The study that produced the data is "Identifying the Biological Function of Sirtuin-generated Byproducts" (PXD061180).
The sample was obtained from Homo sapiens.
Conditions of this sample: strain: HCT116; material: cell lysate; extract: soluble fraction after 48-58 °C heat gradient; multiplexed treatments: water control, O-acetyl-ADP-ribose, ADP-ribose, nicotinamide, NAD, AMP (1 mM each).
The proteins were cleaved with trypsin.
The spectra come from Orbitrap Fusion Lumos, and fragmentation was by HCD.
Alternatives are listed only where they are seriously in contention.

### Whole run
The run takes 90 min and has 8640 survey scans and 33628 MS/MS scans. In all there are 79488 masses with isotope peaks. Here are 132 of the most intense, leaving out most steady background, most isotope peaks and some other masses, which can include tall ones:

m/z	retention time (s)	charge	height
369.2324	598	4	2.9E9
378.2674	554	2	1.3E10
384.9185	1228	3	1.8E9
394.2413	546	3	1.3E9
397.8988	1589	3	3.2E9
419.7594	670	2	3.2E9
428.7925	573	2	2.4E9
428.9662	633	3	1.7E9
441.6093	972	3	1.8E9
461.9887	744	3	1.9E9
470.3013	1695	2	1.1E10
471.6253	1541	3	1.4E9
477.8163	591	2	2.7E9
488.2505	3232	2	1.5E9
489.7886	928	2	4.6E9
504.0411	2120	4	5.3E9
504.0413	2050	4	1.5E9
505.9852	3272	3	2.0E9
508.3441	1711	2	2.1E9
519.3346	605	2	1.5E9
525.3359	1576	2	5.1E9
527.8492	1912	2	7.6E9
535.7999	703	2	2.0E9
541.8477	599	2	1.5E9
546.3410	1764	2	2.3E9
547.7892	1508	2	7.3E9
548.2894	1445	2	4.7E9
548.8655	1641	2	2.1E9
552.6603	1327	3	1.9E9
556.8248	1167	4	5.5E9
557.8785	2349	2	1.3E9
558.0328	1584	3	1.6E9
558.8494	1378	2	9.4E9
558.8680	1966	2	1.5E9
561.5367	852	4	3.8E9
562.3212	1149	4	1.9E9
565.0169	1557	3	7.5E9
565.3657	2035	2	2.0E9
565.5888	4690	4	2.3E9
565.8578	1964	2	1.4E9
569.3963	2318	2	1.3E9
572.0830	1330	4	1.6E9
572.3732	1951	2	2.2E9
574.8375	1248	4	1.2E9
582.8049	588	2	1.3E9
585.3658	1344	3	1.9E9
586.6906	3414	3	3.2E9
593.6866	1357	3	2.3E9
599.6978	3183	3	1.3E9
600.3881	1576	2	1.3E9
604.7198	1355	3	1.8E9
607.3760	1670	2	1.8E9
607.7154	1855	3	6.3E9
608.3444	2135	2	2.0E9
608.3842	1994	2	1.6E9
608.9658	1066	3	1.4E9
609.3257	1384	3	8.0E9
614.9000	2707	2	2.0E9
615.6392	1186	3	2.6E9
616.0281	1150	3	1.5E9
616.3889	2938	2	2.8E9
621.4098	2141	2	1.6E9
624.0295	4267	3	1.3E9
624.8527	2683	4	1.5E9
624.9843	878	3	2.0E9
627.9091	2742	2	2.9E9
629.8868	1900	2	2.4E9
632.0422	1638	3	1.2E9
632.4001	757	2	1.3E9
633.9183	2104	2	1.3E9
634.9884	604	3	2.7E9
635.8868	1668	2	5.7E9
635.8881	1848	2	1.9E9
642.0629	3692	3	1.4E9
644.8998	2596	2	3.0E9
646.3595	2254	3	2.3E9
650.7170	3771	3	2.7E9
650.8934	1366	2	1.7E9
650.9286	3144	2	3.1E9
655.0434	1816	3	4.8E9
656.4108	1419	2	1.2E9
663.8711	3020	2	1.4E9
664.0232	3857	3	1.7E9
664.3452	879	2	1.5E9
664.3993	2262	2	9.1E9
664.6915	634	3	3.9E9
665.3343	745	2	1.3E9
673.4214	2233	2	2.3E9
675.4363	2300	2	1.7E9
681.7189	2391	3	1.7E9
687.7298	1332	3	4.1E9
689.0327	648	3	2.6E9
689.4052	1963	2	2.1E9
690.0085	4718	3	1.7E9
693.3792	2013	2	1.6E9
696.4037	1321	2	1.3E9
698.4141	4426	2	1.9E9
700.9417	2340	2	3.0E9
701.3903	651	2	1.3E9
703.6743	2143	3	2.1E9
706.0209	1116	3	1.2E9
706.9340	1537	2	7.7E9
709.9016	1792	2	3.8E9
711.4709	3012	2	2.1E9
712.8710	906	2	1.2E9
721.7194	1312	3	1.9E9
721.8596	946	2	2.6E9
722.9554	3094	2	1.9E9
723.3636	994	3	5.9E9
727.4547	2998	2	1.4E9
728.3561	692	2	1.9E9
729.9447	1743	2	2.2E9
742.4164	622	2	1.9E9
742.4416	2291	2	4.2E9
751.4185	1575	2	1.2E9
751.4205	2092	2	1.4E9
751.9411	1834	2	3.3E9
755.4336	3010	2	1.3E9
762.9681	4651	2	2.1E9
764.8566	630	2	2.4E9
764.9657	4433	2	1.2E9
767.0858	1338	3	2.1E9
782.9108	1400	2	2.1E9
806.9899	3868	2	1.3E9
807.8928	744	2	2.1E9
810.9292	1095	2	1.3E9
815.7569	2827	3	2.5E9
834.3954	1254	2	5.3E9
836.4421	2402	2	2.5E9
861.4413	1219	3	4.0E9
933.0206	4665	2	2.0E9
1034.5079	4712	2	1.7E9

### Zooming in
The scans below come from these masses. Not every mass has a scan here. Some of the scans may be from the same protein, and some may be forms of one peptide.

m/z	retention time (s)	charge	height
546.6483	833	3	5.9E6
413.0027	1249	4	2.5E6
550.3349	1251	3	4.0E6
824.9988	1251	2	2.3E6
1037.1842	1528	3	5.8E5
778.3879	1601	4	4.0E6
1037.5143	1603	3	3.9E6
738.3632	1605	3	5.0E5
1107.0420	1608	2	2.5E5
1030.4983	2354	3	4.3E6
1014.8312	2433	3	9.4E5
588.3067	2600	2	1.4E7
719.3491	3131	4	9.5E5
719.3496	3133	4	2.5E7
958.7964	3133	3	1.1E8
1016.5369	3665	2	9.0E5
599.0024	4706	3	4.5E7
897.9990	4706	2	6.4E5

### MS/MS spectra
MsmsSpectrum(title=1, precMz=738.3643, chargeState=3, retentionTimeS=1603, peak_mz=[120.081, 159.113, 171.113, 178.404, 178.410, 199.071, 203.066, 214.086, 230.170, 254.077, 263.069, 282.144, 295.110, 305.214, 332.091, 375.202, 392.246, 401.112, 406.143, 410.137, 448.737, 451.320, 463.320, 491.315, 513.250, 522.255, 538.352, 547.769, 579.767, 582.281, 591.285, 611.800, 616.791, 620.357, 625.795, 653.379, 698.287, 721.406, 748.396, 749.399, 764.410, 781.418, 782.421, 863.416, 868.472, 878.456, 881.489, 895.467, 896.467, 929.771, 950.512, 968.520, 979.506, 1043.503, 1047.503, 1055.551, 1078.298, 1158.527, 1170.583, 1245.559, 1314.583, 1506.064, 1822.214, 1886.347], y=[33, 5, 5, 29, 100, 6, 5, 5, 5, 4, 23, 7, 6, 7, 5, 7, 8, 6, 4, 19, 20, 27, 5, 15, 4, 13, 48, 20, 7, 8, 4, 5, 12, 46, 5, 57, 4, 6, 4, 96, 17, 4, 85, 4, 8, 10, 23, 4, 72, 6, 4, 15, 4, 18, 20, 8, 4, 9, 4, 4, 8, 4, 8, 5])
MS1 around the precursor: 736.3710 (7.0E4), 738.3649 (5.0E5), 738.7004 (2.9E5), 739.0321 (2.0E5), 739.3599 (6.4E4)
Leading candidate: (tmtpro)-SVEEFM(ox)DSSVEDSK(tmtpro) 99%
Protein: Intron Large complex component GCFC2 (GCFC2, P16383)
Fragment annotation:
mz,ion
120.08,F immonium
203.07,DS internal
263.07,M(ox)D internal
295.11,FM(ox) internal
305.21,cleaved tag
392.25,b1
410.14,FM(ox)D internal
451.32,y1
463.32,a2
491.32,b2
538.35,y2
620.36,b3
653.38,y3
721.41,a4
749.40,b4
764.41,y4-H2O
782.42,y4
868.47,a5
878.46,b5-H2O
881.49,y5
896.47,b5
950.51,y6-H2O
968.52,y6
979.51,b6-CH4SO
1043.50,b6
1055.55,y7
1158.53,b7
1170.58,y8
1245.56,b8
1314.58,b9-H2O

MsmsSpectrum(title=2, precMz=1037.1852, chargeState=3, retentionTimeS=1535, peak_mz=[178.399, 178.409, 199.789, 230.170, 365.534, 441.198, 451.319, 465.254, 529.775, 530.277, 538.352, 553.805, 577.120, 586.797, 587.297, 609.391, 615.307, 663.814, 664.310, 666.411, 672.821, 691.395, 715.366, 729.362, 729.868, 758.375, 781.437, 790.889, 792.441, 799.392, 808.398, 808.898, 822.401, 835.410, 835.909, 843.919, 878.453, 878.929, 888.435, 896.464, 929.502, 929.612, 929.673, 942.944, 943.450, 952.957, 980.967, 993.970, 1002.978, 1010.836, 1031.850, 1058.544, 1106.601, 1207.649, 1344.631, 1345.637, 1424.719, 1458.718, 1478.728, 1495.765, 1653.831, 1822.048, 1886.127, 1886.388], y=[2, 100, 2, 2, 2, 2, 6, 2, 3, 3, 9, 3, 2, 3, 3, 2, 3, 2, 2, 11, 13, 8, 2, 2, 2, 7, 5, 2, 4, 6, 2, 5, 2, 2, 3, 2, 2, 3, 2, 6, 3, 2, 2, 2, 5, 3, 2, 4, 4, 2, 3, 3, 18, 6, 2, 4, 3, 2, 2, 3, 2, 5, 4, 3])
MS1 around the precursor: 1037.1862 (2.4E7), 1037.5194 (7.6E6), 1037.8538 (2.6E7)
Leading candidate: (tmtpro)-AVTDTHENGDLGTASETPLDDGASK(tmtpro) 99%
Protein: Golgi-associated PDZ and coiled-coil motif-containing protein (GOPC, Q9HD26)
Fragment annotation:
mz,ion
441.20,PLDD internal
451.32,y1
465.25,b6++
529.78,b7++
530.28,b7++ M+1
538.35,y2
553.81,y8++
586.80,b8++
587.30,b8++ M+1
609.39,y3
615.31,b9++
663.81,b10-H2O++
664.31,b10-NH3++
666.41,y4
672.82,b10++
691.40,b4
729.36,b11++
729.87,b11++ M+1
781.44,y5
792.44,b5
799.39,b13-H2O++
808.40,b13++
835.41,b14-NH3++
835.91,b14-NH3++ M+1
843.92,b14++
878.45,y6-H2O
896.46,y6
929.50,b6
942.94,b16-H2O++
993.97,b17-NH3++
1058.54,b7
1106.60,y8
1207.65,y9
1344.63,b10

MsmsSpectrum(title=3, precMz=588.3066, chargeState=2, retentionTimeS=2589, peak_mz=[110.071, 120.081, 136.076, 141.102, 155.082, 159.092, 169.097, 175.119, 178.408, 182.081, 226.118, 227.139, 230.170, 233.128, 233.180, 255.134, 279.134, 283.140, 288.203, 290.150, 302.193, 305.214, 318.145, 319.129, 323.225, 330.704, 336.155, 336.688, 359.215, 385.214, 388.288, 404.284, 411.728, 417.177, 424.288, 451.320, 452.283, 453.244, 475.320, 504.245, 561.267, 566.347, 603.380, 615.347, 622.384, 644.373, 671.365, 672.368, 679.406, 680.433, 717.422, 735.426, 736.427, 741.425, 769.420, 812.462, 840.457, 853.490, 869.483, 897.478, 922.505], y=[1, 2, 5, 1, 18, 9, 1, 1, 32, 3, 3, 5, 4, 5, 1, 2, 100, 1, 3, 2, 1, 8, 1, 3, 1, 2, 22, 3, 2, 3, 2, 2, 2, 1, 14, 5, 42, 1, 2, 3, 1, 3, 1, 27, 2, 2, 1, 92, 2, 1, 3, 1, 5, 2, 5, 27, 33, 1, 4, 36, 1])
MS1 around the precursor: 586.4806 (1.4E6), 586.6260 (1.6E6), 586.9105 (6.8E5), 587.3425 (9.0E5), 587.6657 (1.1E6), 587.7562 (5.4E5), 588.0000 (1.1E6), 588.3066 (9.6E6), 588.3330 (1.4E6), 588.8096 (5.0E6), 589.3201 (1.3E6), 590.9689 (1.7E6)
Leading candidate: (tmtpro)-FYGPAGPY 99%
Protein: Membrane-associated progesterone receptor component 2 (PGRMC2, O15173)
Fragment annotation:
mz,ion
120.08,F immonium
136.08,Y immonium
141.10,PA-CO internal
155.08,GP internal
169.10,PA internal
182.08,y1
226.12,GPA internal
279.13,y2
283.14,GPAG internal
305.21,cleaved tag
318.15,y3-H2O
336.16,y3
424.29,a1
452.28,b1
504.25,y5
561.27,y6
615.35,b2
644.37,a3
672.37,b3
741.43,a4
769.42,b4
812.46,a5
840.46,b5
869.48,a6
897.48,b6

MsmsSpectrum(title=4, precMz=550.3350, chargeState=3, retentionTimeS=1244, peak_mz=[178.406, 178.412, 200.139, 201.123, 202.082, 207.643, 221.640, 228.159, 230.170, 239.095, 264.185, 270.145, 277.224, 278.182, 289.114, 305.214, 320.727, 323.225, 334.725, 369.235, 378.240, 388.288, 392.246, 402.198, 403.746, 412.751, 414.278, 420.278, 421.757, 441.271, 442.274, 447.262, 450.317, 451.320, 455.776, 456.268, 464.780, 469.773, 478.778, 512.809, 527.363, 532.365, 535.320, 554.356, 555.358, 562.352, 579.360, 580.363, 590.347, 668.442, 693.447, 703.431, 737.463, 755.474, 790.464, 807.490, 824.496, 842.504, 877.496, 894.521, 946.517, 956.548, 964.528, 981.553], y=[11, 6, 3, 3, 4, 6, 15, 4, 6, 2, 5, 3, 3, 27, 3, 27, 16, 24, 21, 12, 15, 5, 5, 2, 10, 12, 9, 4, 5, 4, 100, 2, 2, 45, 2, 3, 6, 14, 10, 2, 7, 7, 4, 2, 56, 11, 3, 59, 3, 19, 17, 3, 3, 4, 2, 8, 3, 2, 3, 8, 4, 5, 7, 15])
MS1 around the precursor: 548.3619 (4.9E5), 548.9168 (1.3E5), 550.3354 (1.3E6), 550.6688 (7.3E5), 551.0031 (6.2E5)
Leading candidate: (tmtpro)-HIISSNLEK(tmtpro) 99%
Protein: Proteasome activator complex subunit 2 (PSME2, Q9UL46)
Fragment annotation:
mz,ion
201.12,IS internal
202.08,SN internal
221.64,b1++
278.18,b2++
289.11,SSN internal
305.21,cleaved tag
334.73,b3++
369.24,b4-H2O++
378.24,b4++
402.20,ISSN internal
412.75,b5-H2O++
414.28,a1
421.76,b5++
442.27,b1
451.32,y1
469.77,b6-H2O++
478.78,b6++
527.36,a2
535.32,b7++
555.36,b2
562.35,y2-H2O
580.36,y2
668.44,b3
693.45,y3
737.46,b4-H2O
755.47,b4
790.46,y4-NH3
807.49,y4
824.50,b5-H2O
842.50,b5
877.50,y5-NH3
894.52,y5
956.55,b6
964.53,y6-NH3
981.55,y6

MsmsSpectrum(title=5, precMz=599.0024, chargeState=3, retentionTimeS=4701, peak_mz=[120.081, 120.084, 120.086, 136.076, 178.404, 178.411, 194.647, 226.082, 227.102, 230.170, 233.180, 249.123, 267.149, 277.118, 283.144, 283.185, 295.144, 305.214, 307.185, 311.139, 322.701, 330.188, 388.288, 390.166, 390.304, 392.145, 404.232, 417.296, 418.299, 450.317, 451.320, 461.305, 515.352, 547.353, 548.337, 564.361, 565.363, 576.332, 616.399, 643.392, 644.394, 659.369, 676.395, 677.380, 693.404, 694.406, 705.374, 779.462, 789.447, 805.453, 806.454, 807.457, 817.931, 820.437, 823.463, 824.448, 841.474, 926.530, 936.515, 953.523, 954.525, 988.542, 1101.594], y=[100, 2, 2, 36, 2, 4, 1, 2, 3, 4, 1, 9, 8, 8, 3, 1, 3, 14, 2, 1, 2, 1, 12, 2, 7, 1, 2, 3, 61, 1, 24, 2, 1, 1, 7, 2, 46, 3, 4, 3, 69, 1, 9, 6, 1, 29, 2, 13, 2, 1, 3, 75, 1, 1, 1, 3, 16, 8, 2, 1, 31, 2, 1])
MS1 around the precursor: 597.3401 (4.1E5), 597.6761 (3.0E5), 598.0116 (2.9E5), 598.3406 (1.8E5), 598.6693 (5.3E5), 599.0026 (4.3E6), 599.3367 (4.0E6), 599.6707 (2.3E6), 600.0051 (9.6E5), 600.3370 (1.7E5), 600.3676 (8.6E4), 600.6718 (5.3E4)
Leading candidate: (tmtpro)-LPEYFFENK(tmtpro) 99%
Protein: Fanconi anemia group D2 protein (FANCD2, Q9BXW9)
Fragment annotation:
mz,ion
120.08,F immonium
136.08,Y immonium
227.10,PE internal
249.12,FE-CO internal
267.15,FF-CO internal
277.12,FE internal
283.14,YF-CO internal
283.19,y2++
295.14,FF internal
305.21,cleaved tag
311.14,YF internal
390.17,PEY internal
390.30,a1
418.30,b1
451.32,y1
515.35,b2
547.35,y2-H2O
548.34,y2-NH3
565.36,y2
616.40,a3
644.39,b3
676.40,y3-H2O
677.38,y3-NH3
694.41,y3
779.46,a4
789.45,b4-H2O
807.46,b4
823.46,y4-H2O
824.45,y4-NH3
841.47,y4
926.53,a5
936.52,b5-H2O
954.53,b5
988.54,y5
1101.59,b6

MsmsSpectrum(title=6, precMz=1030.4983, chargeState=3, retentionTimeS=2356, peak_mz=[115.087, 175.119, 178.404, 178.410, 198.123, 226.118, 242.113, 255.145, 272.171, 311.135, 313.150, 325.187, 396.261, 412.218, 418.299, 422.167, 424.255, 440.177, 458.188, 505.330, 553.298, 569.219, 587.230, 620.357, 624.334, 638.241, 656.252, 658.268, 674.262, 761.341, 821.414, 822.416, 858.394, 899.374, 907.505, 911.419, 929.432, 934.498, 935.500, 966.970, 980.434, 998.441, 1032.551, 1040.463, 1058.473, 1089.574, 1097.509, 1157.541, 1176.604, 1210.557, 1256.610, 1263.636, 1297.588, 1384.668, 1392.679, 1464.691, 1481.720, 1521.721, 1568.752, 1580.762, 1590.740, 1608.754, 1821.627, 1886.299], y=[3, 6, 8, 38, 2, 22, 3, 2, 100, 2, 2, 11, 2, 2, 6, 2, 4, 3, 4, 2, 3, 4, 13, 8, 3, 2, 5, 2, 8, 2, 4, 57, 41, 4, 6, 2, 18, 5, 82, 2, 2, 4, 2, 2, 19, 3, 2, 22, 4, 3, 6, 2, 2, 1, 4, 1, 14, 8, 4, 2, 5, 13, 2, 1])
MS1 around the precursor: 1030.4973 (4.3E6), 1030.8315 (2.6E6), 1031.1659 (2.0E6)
Leading candidate: (tmtpro)-LSDSDIPGSSEESPQVVEAPGTESDPR 99%
Protein: Rho guanine nucleotide exchange factor 18 (ARHGEF18, Q6ZSZ5)
Fragment annotation:
mz,ion
175.12,y1
198.12,PQ-CO internal
226.12,PQ internal
242.11,PGS internal
255.15,y2-NH3
272.17,y2
313.15,SPQ internal
325.19,PQV internal
412.22,SPQV internal
418.30,b1
424.26,PQVV internal
458.19,PGSSE internal
505.33,b2
553.30,PQVVE internal
587.23,PGSSEE internal
620.36,b3
624.33,PQVVEA internal
761.34,y7
822.42,b5
858.39,y8
907.51,a6
911.42,y9-H2O
929.43,y9
935.50,b6
1032.55,b7
1040.46,y10-H2O
1058.47,y10
1089.57,b8
1157.54,y11
1176.60,b9
1256.61,y12
1263.64,b10
1384.67,y13
1392.68,b11
1464.69,y14-NH3
1481.72,y14
1521.72,b12
1568.75,y15
1580.76,a13
1590.74,b13-H2O
1608.75,b13

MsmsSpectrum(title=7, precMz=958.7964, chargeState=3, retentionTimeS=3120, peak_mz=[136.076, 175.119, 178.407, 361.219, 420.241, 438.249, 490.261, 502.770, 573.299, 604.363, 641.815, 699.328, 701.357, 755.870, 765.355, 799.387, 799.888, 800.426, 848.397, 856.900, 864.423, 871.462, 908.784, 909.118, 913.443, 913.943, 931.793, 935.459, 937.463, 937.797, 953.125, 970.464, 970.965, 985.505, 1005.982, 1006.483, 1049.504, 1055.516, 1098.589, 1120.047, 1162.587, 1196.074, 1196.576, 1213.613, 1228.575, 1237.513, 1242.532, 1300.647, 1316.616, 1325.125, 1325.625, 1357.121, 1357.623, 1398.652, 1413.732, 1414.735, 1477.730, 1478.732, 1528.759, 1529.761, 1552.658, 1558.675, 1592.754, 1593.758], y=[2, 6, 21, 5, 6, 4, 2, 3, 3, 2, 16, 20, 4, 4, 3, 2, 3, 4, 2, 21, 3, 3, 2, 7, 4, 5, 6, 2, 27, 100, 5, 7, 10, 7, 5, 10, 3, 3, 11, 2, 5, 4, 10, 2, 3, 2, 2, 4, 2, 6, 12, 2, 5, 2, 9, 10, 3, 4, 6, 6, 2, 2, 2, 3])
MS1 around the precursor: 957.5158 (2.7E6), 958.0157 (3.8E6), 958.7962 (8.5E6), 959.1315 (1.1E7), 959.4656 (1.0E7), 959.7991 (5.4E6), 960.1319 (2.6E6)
Leading candidate: (tmtpro)-DALRDEYDDLSDLNAVQM(ox)ESVR 99%
Protein: Membrane-associated progesterone receptor component 2 (PGRMC2, O15173)
Fragment annotation:
mz,ion
136.08,Y immonium
175.12,y1
361.22,y3
420.24,b1
438.25,b5++
490.26,y4
502.77,b6++
573.30,y5-CH4SO
604.36,b3
641.82,b8++
699.33,b9++
701.36,y6-CH4SO
755.87,b10++
765.36,y6
799.39,b11++
799.89,b11++ M+1
800.43,y7-CH4SO
856.90,b12++
864.42,y7
871.46,y8-CH4SO
913.44,b13++
913.94,b13++ M+1
935.46,y8
937.46,prec-CH4SO+++
953.13,prec-NH3+++
970.46,b14++
970.97,b14++ M+1
985.51,y9-CH4SO
1005.98,b15++
1006.48,b15++ M+1
1049.50,y9
1055.52,b16++
1098.59,y10-CH4SO
1162.59,y10
1213.61,y11-CH4SO
1300.65,y12-CH4SO
1413.73,y13-CH4SO
1414.74,y13-CH4SO M+1
1477.73,y13
1478.73,y13 M+1
1528.76,y14-CH4SO
1529.76,y14-CH4SO M+1
1592.75,y14
1593.76,y14 M+1

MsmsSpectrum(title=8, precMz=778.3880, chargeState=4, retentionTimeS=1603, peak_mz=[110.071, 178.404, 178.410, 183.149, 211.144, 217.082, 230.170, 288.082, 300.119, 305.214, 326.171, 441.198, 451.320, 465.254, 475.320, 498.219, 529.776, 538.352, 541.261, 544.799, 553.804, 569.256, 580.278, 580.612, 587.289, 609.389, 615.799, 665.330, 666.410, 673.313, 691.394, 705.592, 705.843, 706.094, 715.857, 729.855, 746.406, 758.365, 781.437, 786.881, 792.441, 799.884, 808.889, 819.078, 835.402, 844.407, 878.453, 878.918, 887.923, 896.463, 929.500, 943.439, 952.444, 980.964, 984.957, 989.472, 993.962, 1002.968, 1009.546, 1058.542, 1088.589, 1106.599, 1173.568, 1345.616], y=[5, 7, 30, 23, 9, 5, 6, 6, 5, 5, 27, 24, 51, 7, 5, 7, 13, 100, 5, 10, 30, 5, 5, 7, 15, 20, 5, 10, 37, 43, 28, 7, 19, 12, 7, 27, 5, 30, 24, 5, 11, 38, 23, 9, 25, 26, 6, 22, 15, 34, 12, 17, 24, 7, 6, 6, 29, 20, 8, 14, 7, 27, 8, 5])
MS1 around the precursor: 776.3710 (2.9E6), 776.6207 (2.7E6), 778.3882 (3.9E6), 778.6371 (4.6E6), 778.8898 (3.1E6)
Compared with scan 2, this peptide measures about 0.99 Da heavier. Shared peaks include that scan's y1, y2, y3, y4, y5, y6, y8 and y8++. Moved by the same mass, divided by the ion's charge: scan 2's b8++ to 587.29, b9++ to 615.80, b10 to 1345.62, b10++ to 673.31, b11++ to 729.86.
Leading candidate: (tmtpro)-AVTDTHEN(deam)GDLGTASETPLDDGASK(tmtpro) 99%
Protein: Golgi-associated PDZ and coiled-coil motif-containing protein (GOPC, Q9HD26)
Fragment annotation:
mz,ion
110.07,H immonium
183.15,PL-CO internal
211.14,PL internal
217.08,TD internal
288.08,N(deam)GD internal
305.21,cleaved tag
326.17,PLD internal
441.20,PLDD internal
451.32,y1
465.25,b6++
475.32,b2
498.22,PLDDG internal
529.78,b7++
538.35,y2
544.80,y8-H2O++
553.80,y8++
569.26,PLDDGA internal
587.29,b8++
609.39,y3
615.80,b9++
666.41,y4
673.31,b10++
691.39,b4
729.86,b11++
758.37,b12++
781.44,y5
792.44,b5
799.88,b13-H2O++
808.89,b13++
835.40,b14-H2O++
844.41,b14++
878.45,y6-H2O
878.92,b15-H2O++
887.92,b15++
896.46,y6
929.50,b6
943.44,b16-H2O++
952.44,b16++
993.96,b17-H2O++
1002.97,b17++
1009.55,y7
1058.54,b7
1088.59,y8-H2O
1106.60,y8
1173.57,b8
1345.62,b10

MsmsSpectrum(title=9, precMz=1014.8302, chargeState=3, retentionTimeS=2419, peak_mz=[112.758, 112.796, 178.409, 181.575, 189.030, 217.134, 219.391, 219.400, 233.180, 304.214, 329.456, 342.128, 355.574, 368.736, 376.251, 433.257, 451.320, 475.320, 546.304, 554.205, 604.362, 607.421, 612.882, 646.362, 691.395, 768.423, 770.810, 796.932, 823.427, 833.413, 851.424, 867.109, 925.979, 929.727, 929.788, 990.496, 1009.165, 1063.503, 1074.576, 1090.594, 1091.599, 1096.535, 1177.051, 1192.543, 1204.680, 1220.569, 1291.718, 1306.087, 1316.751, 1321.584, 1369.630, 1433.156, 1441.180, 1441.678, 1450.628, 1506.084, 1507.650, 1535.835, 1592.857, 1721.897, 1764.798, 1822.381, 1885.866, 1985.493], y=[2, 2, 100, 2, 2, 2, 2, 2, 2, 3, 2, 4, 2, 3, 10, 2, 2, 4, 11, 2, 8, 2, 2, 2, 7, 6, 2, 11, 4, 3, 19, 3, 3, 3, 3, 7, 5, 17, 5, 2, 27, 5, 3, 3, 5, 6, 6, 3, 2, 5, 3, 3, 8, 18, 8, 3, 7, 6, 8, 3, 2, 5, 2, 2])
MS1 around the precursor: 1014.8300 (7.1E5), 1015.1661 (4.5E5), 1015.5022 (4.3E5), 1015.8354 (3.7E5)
Leading candidate: (tmtpro)-AVESC(cam)PDEEEGPFSLPEEERK(tmtpro) 99%
Protein: Rho guanine nucleotide exchange factor 18 (ARHGEF18, Q6ZSZ5)
Fragment annotation:
mz,ion
304.21,y2++
342.13,PDE internal
368.74,y3++
376.25,b1
433.26,y4++
451.32,y1
475.32,b2
546.30,y6++
604.36,b3
607.42,y2
646.36,y8++
691.40,b4
768.42,y10++
796.93,y11++
823.43,a5
833.41,b5-H2O
851.42,b5
925.98,y13++
990.50,y14++
1009.17,prec-NH3+++
1063.50,b7
1074.58,y6-NH3
1091.60,y6
1096.54,y16++
1192.54,b8
1204.68,y7
1291.72,y8
1321.58,b9
1450.63,b10
1507.65,b11
1535.84,y10
1592.86,y11
1721.90,y12

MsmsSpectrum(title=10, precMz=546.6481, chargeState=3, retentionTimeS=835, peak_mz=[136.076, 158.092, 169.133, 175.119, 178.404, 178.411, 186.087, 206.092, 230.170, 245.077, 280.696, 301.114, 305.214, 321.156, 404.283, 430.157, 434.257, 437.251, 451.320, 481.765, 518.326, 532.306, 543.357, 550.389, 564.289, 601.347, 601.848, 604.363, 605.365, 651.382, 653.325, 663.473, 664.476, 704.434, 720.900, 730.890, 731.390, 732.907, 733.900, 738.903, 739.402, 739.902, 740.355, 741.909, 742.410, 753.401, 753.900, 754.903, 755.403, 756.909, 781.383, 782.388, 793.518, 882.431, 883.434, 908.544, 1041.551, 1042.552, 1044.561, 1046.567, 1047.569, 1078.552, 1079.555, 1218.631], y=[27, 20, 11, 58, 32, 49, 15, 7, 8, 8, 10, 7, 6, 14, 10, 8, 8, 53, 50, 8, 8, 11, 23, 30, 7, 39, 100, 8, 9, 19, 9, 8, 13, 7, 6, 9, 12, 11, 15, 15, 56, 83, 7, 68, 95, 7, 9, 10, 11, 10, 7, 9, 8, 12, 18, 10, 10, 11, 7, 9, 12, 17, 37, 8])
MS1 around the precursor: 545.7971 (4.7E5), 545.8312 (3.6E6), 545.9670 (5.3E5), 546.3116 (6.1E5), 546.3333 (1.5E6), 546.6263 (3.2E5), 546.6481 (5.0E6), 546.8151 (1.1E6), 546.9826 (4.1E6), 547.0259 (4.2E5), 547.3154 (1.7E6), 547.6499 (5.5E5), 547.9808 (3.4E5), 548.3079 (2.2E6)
Leading candidate: (tmtpro)-VRPVTQTDVYR 99%
Protein: Rho-associated protein kinase 2 (ROCK2, O75116)
Fragment annotation:
mz,ion
136.08,Y immonium
158.09,y1-NH3
175.12,y1
280.70,b2++
305.21,cleaved tag
321.16,y2-NH3
404.28,b1
437.25,y3
543.36,b2-NH3
601.35,b8++
653.33,y5
781.38,y6
882.43,y7
1078.55,y9

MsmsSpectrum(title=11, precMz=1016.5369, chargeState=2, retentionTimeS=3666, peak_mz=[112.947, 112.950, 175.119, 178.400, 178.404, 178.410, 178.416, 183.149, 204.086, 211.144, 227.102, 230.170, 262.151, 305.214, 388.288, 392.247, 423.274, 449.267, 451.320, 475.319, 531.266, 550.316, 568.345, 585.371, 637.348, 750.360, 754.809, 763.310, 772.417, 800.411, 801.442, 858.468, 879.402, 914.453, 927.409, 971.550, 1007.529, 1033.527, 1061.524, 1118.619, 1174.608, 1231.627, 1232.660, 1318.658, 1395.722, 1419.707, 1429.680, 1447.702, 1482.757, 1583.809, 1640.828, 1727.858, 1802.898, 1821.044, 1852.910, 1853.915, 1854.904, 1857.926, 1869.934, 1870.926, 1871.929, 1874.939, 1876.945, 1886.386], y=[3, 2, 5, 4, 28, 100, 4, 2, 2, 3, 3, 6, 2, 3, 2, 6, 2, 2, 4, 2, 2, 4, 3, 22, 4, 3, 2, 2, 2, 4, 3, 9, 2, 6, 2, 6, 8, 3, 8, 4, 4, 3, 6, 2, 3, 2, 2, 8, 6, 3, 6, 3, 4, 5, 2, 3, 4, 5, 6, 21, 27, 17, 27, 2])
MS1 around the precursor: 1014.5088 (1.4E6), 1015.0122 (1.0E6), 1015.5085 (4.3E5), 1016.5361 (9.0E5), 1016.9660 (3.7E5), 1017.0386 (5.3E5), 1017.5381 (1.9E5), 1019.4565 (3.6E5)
Leading candidate: (tmtpro)-SGTSYNFLGSEPIISR 99%
Protein: Semaphorin-4D (SEMA4D, Q92854)
Fragment annotation:
mz,ion
175.12,y1
262.15,y2
305.21,cleaved tag
392.25,b1
449.27,b2
550.32,b3
568.35,y5-NH3
585.37,y5
637.35,b4
772.42,a5
800.41,b5
801.44,y7
858.47,y8
914.45,b6
971.55,y9
1007.53,prec-H2O++
1033.53,a7
1061.52,b7
1118.62,y10
1174.61,b8
1231.63,b9
1232.66,y11
1318.66,b10
1395.72,y12
1419.71,a11
1429.68,b11-H2O
1447.70,b11
1482.76,y13
1583.81,y14
1640.83,y15

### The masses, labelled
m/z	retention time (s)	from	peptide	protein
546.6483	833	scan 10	(tmtpro)-VRPVTQTDVYR	ROCK2
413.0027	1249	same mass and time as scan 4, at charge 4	(tmtpro)-HIISSNLEK(tmtpro)	PSME2
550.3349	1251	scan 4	(tmtpro)-HIISSNLEK(tmtpro)	PSME2
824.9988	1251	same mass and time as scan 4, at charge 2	(tmtpro)-HIISSNLEK(tmtpro)	PSME2
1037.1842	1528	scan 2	(tmtpro)-AVTDTHENGDLGTASETPLDDGASK(tmtpro)	GOPC
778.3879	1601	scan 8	(tmtpro)-AVTDTHEN(deam)GDLGTASETPLDDGASK(tmtpro)	GOPC
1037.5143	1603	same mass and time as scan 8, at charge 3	(tmtpro)-AVTDTHEN(deam)GDLGTASETPLDDGASK(tmtpro)	GOPC
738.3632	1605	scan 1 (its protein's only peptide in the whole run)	(tmtpro)-SVEEFM(ox)DSSVEDSK(tmtpro)	GCFC2 (rests on one peptide)
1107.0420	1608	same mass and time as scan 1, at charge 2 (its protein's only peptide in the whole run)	(tmtpro)-SVEEFM(ox)DSSVEDSK(tmtpro)	GCFC2 (rests on one peptide)
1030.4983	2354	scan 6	(tmtpro)-LSDSDIPGSSEESPQVVEAPGTESDPR	ARHGEF18
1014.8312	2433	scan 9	(tmtpro)-AVESC(cam)PDEEEGPFSLPEEERK(tmtpro)	ARHGEF18
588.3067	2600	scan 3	(tmtpro)-FYGPAGPY	PGRMC2
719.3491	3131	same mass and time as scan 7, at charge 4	(tmtpro)-DALRDEYDDLSDLNAVQM(ox)ESVR	PGRMC2
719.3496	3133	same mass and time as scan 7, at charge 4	(tmtpro)-DALRDEYDDLSDLNAVQM(ox)ESVR	PGRMC2
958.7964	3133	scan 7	(tmtpro)-DALRDEYDDLSDLNAVQM(ox)ESVR	PGRMC2
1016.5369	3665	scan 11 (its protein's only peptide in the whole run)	(tmtpro)-SGTSYNFLGSEPIISR	SEMA4D (rests on one peptide)
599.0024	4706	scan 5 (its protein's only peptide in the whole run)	(tmtpro)-LPEYFFENK(tmtpro)	FANCD2 (rests on one peptide)
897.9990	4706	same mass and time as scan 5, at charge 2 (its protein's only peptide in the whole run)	(tmtpro)-LPEYFFENK(tmtpro)	FANCD2 (rests on one peptide)

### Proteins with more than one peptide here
- Scans 3 and 7: 2 peptides of Membrane-associated progesterone receptor component 2 (PGRMC2, O15173). These scans cover residues 136-143 and 163-184 of its 223 residues.
- Scans 6 and 9: 2 peptides of Rho guanine nucleotide exchange factor 18 (ARHGEF18, Q6ZSZ5). These scans cover residues 784-804 and 953-979 of its 1361 residues.